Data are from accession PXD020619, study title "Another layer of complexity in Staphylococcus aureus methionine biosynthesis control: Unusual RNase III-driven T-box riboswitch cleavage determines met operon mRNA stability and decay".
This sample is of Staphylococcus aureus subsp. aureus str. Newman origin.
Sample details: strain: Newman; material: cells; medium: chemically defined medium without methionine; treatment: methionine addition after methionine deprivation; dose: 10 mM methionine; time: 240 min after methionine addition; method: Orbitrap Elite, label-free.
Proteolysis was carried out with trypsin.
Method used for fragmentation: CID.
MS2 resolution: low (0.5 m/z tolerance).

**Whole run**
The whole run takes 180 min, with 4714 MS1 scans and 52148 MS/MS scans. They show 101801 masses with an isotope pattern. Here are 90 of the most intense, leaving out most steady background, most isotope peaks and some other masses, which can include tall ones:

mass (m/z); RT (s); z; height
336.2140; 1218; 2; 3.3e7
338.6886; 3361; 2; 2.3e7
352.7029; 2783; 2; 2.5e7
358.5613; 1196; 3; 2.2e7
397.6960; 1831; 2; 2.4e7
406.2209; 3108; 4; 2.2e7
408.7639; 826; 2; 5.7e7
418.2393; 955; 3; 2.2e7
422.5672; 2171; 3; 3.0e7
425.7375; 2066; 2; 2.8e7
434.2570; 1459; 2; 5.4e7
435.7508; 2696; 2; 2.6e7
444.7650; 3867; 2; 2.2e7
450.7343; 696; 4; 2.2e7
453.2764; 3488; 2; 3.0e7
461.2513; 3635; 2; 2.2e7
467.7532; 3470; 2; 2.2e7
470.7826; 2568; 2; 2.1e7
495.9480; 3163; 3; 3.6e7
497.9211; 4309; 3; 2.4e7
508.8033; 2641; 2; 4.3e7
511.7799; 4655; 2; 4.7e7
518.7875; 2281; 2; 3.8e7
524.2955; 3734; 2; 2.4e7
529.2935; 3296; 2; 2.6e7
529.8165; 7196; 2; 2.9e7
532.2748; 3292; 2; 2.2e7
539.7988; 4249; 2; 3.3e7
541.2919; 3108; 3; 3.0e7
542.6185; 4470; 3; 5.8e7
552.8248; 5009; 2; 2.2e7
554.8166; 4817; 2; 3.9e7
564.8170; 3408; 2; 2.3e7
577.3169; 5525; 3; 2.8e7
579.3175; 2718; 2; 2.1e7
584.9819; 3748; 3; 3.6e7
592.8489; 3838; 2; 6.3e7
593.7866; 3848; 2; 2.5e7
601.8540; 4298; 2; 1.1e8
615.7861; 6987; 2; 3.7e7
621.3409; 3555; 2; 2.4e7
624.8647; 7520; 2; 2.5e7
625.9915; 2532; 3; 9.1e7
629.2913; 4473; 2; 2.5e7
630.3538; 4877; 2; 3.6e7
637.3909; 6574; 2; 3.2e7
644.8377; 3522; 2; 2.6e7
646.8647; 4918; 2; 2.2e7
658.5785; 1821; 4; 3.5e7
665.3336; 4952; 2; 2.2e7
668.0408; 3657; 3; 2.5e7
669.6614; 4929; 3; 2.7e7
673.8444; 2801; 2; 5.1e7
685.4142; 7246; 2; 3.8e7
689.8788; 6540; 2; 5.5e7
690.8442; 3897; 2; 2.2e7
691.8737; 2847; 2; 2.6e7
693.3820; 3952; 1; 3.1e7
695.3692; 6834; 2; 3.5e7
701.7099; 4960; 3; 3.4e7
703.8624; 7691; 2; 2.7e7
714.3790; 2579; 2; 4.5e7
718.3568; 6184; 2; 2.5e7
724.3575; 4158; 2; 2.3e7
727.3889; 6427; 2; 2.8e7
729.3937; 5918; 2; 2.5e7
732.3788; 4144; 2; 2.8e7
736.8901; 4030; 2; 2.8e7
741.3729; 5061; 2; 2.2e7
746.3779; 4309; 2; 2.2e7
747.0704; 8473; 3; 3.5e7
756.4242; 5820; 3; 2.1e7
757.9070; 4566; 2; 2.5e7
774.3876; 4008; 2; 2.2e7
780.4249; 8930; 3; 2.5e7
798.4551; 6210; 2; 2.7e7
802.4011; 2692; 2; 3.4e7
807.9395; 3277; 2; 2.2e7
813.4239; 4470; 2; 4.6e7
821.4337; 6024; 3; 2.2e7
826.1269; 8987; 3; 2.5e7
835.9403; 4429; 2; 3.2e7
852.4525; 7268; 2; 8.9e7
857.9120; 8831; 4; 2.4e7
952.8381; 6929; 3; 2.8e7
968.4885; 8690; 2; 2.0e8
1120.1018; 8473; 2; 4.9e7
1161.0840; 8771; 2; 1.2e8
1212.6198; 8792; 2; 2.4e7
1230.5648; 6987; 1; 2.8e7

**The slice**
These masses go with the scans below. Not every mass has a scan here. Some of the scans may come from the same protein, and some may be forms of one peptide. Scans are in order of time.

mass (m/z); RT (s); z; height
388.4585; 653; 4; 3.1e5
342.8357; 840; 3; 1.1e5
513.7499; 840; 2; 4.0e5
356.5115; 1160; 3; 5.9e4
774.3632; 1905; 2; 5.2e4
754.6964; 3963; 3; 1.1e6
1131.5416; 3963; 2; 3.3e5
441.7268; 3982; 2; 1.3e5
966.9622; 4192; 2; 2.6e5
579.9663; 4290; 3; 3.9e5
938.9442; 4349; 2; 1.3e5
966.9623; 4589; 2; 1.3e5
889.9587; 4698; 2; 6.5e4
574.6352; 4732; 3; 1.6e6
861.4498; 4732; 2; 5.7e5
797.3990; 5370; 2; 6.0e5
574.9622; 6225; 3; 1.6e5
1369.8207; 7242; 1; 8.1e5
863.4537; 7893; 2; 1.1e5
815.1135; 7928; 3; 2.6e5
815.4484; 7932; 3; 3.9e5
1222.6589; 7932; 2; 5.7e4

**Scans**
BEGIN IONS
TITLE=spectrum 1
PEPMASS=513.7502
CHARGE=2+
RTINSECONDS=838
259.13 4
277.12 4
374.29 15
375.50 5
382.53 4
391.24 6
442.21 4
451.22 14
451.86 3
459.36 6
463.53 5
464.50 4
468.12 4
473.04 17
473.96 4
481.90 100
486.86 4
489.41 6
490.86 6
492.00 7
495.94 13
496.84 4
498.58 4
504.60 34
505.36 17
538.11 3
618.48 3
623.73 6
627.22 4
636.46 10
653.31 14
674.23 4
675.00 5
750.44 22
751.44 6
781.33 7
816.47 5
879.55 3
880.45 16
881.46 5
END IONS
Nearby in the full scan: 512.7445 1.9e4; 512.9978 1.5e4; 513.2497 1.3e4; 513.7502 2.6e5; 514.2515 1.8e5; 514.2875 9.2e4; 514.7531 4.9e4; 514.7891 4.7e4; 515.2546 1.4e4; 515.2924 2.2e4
Possible identities:
1) M[+15.9949]ENFDKVK [very high, 99%]
Fragment annotation:
259.13 b2-H2O
277.12 b2
374.29 y3
391.24 b3
489.41 y4
504.60 parent-H2O^2
618.48 y5-H2O
636.46 y5
653.31 b5
750.44 y6
751.44 y6 iso1
781.33 b6
879.55 y7
880.45 b7
881.46 b7 iso1

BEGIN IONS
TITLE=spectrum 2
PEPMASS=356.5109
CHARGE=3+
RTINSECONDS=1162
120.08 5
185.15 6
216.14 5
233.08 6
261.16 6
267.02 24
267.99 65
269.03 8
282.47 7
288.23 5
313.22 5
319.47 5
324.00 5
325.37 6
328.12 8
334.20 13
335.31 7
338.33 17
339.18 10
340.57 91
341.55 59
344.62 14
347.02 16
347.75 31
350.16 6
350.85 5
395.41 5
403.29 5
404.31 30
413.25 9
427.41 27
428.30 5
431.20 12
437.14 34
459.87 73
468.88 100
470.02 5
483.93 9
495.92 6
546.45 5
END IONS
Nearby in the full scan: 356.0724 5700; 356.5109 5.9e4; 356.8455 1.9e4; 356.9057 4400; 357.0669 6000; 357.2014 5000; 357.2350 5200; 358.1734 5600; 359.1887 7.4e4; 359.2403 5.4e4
Possible identities:
1) MENFDK[+57.0215]VK [moderate, 65%]
2) MENFDKVK[+57.0215] [very low, 5%]
Positional isomers that this scan does not fully resolve.
Fragment annotation for the leading candidate:
120.08 immonium F
233.08 a2
261.16 b2
338.33 y5-H2O^2
347.02 a3 or y5^2
404.31 y6^2
413.25 y3-H2O
431.20 y3
468.88 y7^2
546.45 y4

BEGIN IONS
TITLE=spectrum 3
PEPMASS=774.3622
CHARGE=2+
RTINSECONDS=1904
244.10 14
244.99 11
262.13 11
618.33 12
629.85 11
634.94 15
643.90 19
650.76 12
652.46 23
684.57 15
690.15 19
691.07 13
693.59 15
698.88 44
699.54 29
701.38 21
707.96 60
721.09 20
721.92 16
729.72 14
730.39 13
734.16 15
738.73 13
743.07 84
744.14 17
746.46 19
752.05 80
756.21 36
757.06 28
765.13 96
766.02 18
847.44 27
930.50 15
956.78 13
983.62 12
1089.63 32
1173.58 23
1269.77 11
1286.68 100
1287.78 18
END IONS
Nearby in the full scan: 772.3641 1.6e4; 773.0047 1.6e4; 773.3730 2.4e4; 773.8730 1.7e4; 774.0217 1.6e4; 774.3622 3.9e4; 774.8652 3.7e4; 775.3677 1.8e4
Possible identities:
1) TEDINQTKQDIQD [very high, 99%]
Fragment annotation:
244.10 y2-H2O
262.13 y2
618.33 y5
643.90 b11^2
701.38 b6
707.96 b12^2
746.46 y6
765.13 parent-H2O^2
847.44 y7
930.50 b8
1089.63 y9
1173.58 b10
1286.68 b11
1287.78 b11 iso1

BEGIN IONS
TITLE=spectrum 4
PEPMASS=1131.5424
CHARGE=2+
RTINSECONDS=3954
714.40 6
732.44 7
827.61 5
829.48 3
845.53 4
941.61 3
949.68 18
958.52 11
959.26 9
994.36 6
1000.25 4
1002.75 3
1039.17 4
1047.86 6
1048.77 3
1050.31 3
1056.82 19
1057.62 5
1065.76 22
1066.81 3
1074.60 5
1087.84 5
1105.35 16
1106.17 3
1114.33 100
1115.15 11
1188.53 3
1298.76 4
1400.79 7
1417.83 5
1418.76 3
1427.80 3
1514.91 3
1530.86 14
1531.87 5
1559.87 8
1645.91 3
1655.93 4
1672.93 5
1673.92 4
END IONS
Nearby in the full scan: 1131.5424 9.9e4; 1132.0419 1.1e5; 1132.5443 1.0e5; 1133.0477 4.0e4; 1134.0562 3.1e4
Possible identities:
1) EEKTEDINQTKQDIQDTLN [very high, 99%]
Fragment annotation:
714.40 b6-H2O
732.44 b6
827.61 b7-H2O
845.53 b7
941.61 b8-H2O
949.68 b16-H2O^2
958.52 b16^2
1002.75 y17^2
1056.82 b18-H2O^2
1065.76 b18^2
1074.60 y9
1188.53 b10
1298.76 b11-H2O
1400.79 y12-NH3
1417.83 y12
1418.76 y12 iso1
1427.80 b12-NH3
1530.86 y13
1559.87 b13
1645.91 y14
1655.93 b14-NH3
1672.93 b14
1673.92 b14 iso1

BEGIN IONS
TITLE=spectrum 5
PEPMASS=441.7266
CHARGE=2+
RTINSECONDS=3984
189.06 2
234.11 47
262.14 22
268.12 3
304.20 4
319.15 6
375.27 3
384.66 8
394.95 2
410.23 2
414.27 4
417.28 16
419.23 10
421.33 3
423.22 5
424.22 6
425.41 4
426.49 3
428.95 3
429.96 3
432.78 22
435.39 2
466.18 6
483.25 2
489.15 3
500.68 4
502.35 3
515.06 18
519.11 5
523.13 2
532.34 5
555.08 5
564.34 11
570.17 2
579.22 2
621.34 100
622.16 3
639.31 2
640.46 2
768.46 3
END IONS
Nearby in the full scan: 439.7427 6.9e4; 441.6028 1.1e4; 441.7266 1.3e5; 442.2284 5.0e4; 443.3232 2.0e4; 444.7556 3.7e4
Possible identities:
1) [+57.0215]-GFGFIER [high, 85%]
Fragment annotation:
234.11 a2
262.14 b2
304.20 y2
319.15 b3
417.28 y3
432.78 parent-H2O^2
466.18 b4
564.34 y4
579.22 b5
621.34 y5
622.16 y5 iso1
768.46 y6

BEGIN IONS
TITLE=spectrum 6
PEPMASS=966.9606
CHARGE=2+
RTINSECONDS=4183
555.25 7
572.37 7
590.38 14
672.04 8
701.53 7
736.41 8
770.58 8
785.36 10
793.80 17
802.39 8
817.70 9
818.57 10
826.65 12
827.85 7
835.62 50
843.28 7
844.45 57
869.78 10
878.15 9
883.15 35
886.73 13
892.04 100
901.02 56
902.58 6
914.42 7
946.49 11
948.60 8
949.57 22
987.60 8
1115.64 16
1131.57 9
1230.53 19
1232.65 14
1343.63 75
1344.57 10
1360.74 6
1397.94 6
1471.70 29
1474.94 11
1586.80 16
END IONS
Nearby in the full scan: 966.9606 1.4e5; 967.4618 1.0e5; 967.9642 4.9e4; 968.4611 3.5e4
Compared with scan 4, this peptide measures about 329.16 Da lighter. Shifted by that mass, divided by the ion's charge: that scan's b13 to 1230.53 (b10 here), b14 to 1343.63 (b11 here), b18^2 to 901.02 (b15^2 here).
Possible identities:
1) TEDINQTK[+57.0215]QDIQDTLN [high, 90%]
Fragment annotation:
555.25 b5-H2O
572.37 y5-H2O
590.38 y5
672.04 y11-H2O^2
701.53 b6
736.41 b12^2
785.36 b7-NH3
802.39 b7
818.57 y7
835.62 b14-H2O^2
844.45 b14^2
892.04 b15-H2O^2
901.02 b15^2
946.49 y8
987.60 b8
1115.64 b9
1131.57 y9
1230.53 b10
1232.65 y10
1343.63 b11
1344.57 b11 iso1
1360.74 y11
1471.70 b12
1474.94 y12
1586.80 b13

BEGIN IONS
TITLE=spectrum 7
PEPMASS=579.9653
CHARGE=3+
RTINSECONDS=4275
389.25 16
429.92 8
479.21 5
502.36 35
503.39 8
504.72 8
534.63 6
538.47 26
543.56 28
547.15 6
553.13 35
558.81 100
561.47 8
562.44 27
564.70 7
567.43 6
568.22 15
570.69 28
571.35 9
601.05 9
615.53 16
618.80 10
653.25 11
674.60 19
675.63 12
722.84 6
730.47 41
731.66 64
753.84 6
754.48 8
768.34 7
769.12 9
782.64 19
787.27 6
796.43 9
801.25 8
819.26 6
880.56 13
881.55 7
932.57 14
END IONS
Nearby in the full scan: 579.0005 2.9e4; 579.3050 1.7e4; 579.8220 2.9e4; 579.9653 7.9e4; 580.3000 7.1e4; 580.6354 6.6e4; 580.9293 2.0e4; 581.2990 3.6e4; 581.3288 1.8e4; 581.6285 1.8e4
Possible identities:
1) M[+15.9949]ENFDKVKDIIVDR [very high, 99%]
Fragment annotation:
389.25 y3
429.92 y7^2
502.36 y4
503.39 y4 iso1
504.72 b8^2
543.56 y9^2
562.44 b9^2
601.05 y10^2
615.53 y5
618.80 b10^2
653.25 b5
674.60 y11^2
730.47 y6
731.66 y12^2
782.64 b13^2
880.56 b7
881.55 b7 iso1

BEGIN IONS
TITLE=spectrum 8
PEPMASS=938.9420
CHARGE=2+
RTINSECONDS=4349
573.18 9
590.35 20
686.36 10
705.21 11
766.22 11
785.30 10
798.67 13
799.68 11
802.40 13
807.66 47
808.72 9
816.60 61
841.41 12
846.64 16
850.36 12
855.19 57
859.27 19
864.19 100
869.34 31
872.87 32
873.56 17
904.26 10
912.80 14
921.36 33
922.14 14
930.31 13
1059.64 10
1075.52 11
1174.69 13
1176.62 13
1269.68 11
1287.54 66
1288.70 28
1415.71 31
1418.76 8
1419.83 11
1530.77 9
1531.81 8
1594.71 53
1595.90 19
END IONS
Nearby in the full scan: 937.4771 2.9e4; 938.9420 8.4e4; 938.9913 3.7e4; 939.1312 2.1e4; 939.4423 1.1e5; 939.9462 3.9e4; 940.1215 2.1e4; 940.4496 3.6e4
Relative to scan 6, the neutral mass is about 56.04 Da lighter. The peaks in common include that scan's b7 and y5. Moved by the same mass: that scan's b9 to 1059.64, b10 to 1174.69, b11 to 1287.54, b12 to 1415.71, b13 to 1530.77.
Possible identities:
1) TEDINQTKQ[+0.9840]DIQDTLN [very high, 98%]
Fragment annotation:
573.18 b5
590.35 y5
686.36 y6-NH3
785.30 b7-NH3
802.40 b7
816.60 b14^2
872.87 b15^2
1059.64 b9
1075.52 y9
1174.69 b10
1176.62 y10
1269.68 b11-H2O
1287.54 b11
1288.70 b11 iso1
1415.71 b12
1418.76 y12
1530.77 b13
1531.81 y13

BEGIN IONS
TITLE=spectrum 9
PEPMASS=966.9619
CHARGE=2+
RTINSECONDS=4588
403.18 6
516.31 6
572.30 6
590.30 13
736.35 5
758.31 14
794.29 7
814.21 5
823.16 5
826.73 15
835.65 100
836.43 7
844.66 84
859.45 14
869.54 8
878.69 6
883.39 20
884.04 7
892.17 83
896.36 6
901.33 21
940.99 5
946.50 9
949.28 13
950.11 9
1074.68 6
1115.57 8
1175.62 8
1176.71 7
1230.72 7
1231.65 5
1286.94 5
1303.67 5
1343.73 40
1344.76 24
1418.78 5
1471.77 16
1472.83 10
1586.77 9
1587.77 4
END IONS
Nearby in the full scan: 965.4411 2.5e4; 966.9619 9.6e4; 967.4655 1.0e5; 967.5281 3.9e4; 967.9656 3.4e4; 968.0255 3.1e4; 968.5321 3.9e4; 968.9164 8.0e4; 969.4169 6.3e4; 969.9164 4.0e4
The same precursor as scan 6, but 7 min later. A modification may sit on another residue here, which would move the fragments between the two sites. Recurring here: that scan's b11, b12, b12^2, b13, b14^2, b15^2, y5 and y8.
Possible identities:
1) [+57.0215]-TEDINQTKQDIQDTLN [moderate, 70%]
Fragment annotation:
403.18 b3
516.31 b4
572.30 y5-H2O
590.30 y5
736.35 b12^2
758.31 b6
835.65 b14-H2O^2
844.66 b14^2
859.45 b7
892.17 b15-H2O^2
901.33 b15^2
946.50 y8
1074.68 y9
1115.57 b9
1175.62 y10
1176.71 y10 iso1
1230.72 b10
1231.65 b10 iso1
1303.67 y11
1343.73 b11
1344.76 b11 iso1
1471.77 b12
1472.83 b12 iso1
1586.77 b13
1587.77 b13 iso1

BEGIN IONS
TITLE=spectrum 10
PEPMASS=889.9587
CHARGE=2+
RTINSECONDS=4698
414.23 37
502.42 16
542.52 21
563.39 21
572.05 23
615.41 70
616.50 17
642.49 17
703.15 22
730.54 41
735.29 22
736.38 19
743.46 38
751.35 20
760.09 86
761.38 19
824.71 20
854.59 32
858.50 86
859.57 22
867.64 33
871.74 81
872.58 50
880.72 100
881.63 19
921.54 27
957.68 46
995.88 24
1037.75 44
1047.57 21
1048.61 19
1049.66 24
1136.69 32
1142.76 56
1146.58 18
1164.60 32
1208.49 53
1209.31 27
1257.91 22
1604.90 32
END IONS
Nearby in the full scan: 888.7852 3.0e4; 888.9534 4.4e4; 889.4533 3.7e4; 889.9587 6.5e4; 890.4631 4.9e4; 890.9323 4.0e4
Relative to scan 7, the neutral mass is about 41.03 Da heavier. The peaks in common include that scan's y4, y5 and y6. Moved by the same mass: scan 7's b7 to 921.54.
Possible identities:
1) MENFDK[+57.0215]VKDIIVDR [high, 90%]
Fragment annotation:
502.42 y4
572.05 y9^2
615.41 y5
616.50 y5 iso1
703.15 y11^2
730.54 y6
760.09 y12^2
824.71 y13^2
858.50 y7
859.57 y7 iso1
880.72 parent-H2O^2
921.54 b7
957.68 y8
1049.66 b8
1142.76 y9
1146.58 b9-H2O
1164.60 b9
1257.91 y10
1604.90 b13

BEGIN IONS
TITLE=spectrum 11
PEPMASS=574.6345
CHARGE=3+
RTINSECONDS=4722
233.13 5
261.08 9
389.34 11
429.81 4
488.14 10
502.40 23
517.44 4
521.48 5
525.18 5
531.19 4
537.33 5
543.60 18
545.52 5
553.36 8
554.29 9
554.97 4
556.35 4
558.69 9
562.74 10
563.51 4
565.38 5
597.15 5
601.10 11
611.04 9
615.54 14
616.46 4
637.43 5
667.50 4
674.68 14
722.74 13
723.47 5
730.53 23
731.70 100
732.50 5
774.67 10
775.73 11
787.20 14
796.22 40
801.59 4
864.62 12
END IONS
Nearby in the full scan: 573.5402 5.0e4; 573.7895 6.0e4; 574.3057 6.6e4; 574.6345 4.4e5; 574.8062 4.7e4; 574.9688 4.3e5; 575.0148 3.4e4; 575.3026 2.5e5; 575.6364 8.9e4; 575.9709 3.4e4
Against scan 10, this peptide measures about 57.02 Da lighter. Recurring here: scan 10's y4, y5 and y6. Moved by the same mass, divided by the ion's charge: that scan's b7 to 864.62, y9^2 to 543.60, y11^2 to 674.68, y12^2 to 731.70, y13^2 to 796.22.
Possible identities:
1) MENFDKVKDIIVDR [very high, 99%]
Fragment annotation:
233.13 a2
261.08 b2
389.34 y3
429.81 y7^2
488.14 y12^3 or b8-H2O^2
502.40 y4
543.60 y9^2
545.52 b9-H2O^2
554.29 b9^2
601.10 y10^2
611.04 b10^2
615.54 y5
616.46 y5 iso1
637.43 b5
667.50 b11^2
674.68 y11^2
722.74 y12-H2O^2
730.53 y6
731.70 y12^2
774.67 b13^2
787.20 y13-H2O^2
796.22 y13^2
864.62 b7

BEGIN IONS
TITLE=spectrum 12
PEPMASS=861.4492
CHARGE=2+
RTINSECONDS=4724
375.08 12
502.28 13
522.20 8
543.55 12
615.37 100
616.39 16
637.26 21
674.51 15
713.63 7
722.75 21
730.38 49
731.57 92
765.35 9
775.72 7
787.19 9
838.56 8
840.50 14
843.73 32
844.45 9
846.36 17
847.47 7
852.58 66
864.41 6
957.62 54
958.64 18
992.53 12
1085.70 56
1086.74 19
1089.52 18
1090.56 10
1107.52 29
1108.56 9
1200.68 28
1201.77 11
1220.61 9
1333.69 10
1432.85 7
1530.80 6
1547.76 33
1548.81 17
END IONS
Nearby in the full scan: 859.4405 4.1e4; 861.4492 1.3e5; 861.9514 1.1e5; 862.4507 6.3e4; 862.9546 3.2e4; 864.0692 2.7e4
Same neutral mass as scan 11, in a different charge state and at about the same time. Shared peaks include scan 11's b5, b7, y4, y5, y6, y9^2, y11^2 and y12^2.
Possible identities:
1) MENFDKVKDIIVDR [very high, 99%]
Fragment annotation:
375.08 b3
502.28 y4
522.20 b4
543.55 y9^2
615.37 y5
616.39 y5 iso1
637.26 b5
674.51 y11^2
730.38 y6
731.57 y12^2
765.35 b6
840.50 y7-H2O
846.36 b7-H2O
852.58 parent-H2O^2
864.41 b7
957.62 y8
958.64 y8 iso1
992.53 b8
1085.70 y9
1086.74 y9 iso1
1089.52 b9-H2O
1090.56 b9-H2O iso1
1107.52 b9
1108.56 b9 iso1
1200.68 y10
1201.77 y10 iso1
1220.61 b10
1333.69 b11
1432.85 b12
1530.80 b13-NH3
1547.76 b13
1548.81 b13 iso1

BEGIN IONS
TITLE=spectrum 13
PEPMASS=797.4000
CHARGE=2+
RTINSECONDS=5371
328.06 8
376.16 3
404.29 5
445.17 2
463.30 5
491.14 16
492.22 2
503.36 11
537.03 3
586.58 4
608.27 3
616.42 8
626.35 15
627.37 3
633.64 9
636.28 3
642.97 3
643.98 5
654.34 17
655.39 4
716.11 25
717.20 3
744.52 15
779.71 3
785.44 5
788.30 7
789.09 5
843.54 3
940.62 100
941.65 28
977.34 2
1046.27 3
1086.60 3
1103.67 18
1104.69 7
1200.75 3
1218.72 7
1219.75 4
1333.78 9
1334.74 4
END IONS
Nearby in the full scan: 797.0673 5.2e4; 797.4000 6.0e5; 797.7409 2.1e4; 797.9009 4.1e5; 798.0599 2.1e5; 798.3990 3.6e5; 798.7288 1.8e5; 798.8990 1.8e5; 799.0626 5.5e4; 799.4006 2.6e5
Possible identities:
1) YPDDYPVQIVTGAR [very high, 99%]
Fragment annotation:
376.16 b3
404.29 y4
463.30 a4
491.14 b4
492.22 b4 iso1
503.36 y5
616.42 y6
626.35 a5
636.28 b5-H2O
654.34 b5
655.39 b5 iso1
716.11 y13^2
744.52 y7
843.54 y8
940.62 y9
941.65 y9 iso1
1086.60 y10-NH3
1103.67 y10
1104.69 y10 iso1
1200.75 y11-H2O
1218.72 y11
1219.75 y11 iso1
1333.78 y12
1334.74 y12 iso1

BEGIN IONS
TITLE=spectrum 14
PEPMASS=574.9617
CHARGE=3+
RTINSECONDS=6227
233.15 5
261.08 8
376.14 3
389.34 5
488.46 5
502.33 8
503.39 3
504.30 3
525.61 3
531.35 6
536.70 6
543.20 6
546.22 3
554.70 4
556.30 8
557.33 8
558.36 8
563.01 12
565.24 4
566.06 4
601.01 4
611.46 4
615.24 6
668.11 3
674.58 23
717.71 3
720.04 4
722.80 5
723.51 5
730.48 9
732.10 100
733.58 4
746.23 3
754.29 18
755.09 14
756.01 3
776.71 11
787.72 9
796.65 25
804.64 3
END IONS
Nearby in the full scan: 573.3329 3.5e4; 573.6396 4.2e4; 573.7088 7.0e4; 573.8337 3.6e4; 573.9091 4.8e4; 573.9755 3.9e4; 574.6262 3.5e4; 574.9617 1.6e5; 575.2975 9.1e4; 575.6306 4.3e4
Against scan 12, this peptide measures about 0.98 Da heavier. Shared peaks include scan 12's y4, y6 and y11^2.
Possible identities:
1) MEN[+0.9840]FDKVKDIIVDR [very high, 98%]
Fragment annotation:
233.15 a2
261.08 b2
376.14 b3
389.34 y3
502.33 y4
503.39 y4 iso1
601.01 y10^2
611.46 b10^2
674.58 y11^2
730.48 y6
732.10 y12^2
787.72 y13-H2O^2
796.65 y13^2

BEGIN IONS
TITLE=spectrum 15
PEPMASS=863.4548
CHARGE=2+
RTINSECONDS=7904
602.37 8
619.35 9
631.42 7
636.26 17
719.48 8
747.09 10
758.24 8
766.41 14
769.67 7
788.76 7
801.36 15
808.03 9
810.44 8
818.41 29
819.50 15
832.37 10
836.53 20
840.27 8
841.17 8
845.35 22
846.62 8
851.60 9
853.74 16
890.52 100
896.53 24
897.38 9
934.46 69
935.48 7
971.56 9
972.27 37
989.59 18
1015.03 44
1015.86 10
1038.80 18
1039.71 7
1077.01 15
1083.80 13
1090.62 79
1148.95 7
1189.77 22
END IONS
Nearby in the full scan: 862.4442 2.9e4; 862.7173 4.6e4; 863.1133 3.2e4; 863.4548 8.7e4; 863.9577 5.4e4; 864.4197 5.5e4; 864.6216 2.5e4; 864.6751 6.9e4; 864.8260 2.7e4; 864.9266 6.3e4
Possible identities:
1) FFNQVTVPAFWEIK [high, 90%]
Fragment annotation:
619.35 b5-NH3
636.26 b5
719.48 b6-H2O
818.41 b7-H2O
819.50 b7-H2O iso1
836.53 b7
890.52 y7
971.56 y8-H2O
989.59 y8
1090.62 y9
1189.77 y10

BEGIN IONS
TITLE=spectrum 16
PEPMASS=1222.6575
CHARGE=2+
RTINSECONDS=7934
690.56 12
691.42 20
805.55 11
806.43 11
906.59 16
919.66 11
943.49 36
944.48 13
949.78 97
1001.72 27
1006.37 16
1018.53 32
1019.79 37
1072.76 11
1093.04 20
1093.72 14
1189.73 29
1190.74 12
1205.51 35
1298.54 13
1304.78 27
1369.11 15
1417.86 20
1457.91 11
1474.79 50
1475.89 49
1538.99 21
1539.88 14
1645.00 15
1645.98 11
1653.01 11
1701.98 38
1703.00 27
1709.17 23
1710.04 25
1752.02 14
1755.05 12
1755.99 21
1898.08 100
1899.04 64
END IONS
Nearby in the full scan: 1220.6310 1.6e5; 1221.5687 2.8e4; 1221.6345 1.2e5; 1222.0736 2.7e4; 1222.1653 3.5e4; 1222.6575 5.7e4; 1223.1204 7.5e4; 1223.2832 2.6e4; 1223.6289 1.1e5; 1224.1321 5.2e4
Possible identities: unassigned

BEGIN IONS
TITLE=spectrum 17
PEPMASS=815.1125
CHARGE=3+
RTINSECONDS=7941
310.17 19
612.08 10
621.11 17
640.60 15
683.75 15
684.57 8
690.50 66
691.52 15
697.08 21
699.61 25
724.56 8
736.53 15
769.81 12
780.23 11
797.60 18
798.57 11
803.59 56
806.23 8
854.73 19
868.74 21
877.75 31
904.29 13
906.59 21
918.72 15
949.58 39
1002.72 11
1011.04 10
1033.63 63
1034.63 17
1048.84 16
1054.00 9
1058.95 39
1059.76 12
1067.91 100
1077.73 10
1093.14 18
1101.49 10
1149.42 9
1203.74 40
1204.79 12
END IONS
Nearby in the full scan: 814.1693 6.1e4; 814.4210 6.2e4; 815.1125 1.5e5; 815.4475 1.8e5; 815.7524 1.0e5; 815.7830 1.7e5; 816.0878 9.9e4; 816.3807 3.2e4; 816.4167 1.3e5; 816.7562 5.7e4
Possible identities:
1) AHTITIVGLGNYGIDDLPLGIYK [very high, 99%]
Fragment annotation:
310.17 b3 or y2
612.08 b12-H2O^2
621.11 b12^2
640.60 b13-H2O^2
683.75 y12^2
690.50 y6
691.52 y6 iso1
697.08 b14-H2O^2
736.53 b7
769.81 y14^2
803.59 y7
854.73 y16^2
868.74 b17-H2O^2
877.75 b17^2
904.29 y17^2
906.59 b9
918.72 y8
1011.04 y19^2 or b20^2
1033.63 y9
1034.63 y9 iso1
1067.91 y20^2 or b21^2
1077.73 b11
1149.42 b22^2
1203.74 y11
1204.79 y11 iso1

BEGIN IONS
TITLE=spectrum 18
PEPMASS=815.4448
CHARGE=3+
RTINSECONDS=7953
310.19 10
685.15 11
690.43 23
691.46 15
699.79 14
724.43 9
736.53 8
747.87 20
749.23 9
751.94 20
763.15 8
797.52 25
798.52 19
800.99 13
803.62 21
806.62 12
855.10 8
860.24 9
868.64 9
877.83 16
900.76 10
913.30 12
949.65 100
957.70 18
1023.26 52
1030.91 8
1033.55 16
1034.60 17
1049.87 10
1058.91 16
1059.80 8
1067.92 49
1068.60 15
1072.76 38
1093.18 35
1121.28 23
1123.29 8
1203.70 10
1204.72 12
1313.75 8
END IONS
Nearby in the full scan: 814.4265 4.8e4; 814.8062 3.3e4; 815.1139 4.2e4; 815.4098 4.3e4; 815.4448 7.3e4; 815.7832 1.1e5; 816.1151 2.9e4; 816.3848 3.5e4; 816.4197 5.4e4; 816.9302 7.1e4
Possible identities:
1) AHTITIVGLGNYGIDDLPLGIYK picked at isotope +1 [low, 50%]
2) AHTITIVGLGN[+0.9840]YGIDDLPLGIYK [very low, 35%]
The extra dalton could be deamidation or an isotope peak.
Fragment annotation for the leading candidate:
310.19 y2 or b3
690.43 y6
736.53 b7
803.62 y7
868.64 b17-H2O^2
877.83 b17^2
1033.55 y9
1067.92 y20^2 or b21^2
1203.70 y11

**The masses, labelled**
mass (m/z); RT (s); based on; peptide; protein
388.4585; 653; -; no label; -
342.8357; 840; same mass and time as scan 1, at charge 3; M[+15.9949]ENFDKVK; acpP
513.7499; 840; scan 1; M[+15.9949]ENFDKVK; acpP
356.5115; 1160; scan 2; MENFDK[+57.0215]VK (uncertain); acpP, if the peptide is right
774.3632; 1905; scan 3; TEDINQTKQDIQD; Uncharacterized protein (A0A380EGC0)
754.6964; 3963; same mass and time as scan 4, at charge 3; EEKTEDINQTKQDIQDTLN; Uncharacterized protein (A0A380EGC0)
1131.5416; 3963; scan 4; EEKTEDINQTKQDIQDTLN; Uncharacterized protein (A0A380EGC0)
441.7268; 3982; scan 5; [+57.0215]-GFGFIER; cspC
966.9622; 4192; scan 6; TEDINQTK[+57.0215]QDIQDTLN; Uncharacterized protein (A0A380EGC0)
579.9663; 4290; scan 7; M[+15.9949]ENFDKVKDIIVDR; acpP
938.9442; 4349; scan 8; TEDINQTKQ[+0.9840]DIQDTLN; Uncharacterized protein (A0A380EGC0)
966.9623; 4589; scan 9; [+57.0215]-TEDINQTKQDIQDTLN (uncertain); Uncharacterized protein (A0A380EGC0), if the peptide is right
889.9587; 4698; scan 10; MENFDK[+57.0215]VKDIIVDR; acpP
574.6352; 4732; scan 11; MENFDKVKDIIVDR; acpP
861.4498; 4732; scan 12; MENFDKVKDIIVDR; acpP
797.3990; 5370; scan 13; YPDDYPVQIVTGAR; Nucleotide pyrophosphohydrolase (A0A0H3KEJ2)
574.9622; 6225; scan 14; MEN[+0.9840]FDKVKDIIVDR; acpP
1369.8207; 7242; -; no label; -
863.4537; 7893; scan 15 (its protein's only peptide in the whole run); FFNQVTVPAFWEIK; gtfB (rests on one peptide)
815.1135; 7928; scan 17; AHTITIVGLGNYGIDDLPLGIYK; Nucleotide pyrophosphohydrolase (A0A0H3KEJ2)
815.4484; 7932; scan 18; AHTITIVGLGNYGIDDLPLGIYK picked at isotope +1 (uncertain); Nucleotide pyrophosphohydrolase (A0A0H3KEJ2)
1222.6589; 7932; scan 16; no label; -

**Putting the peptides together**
- Scans 1, 7, 10, 11, 12 and 14: 2 peptides of Acyl carrier protein (acpP, A6QGD2). These scans cover residues 1-14 of its 77 residues. Scan 2 may belong here too.
- Scans 3, 4, 6 and 8: 3 peptides of Uncharacterized protein (NCTC10702_01634, A0A380EGC0). These scans cover residues 26-44 of its 44 residues. Scan 9 may belong here too.
- Scans 13, 17 and 18: 2 peptides of Nucleotide pyrophosphohydrolase (NWMN_0468, A0A0H3KEJ2). These scans cover residues 3-25 and 180-193 of its 398 residues.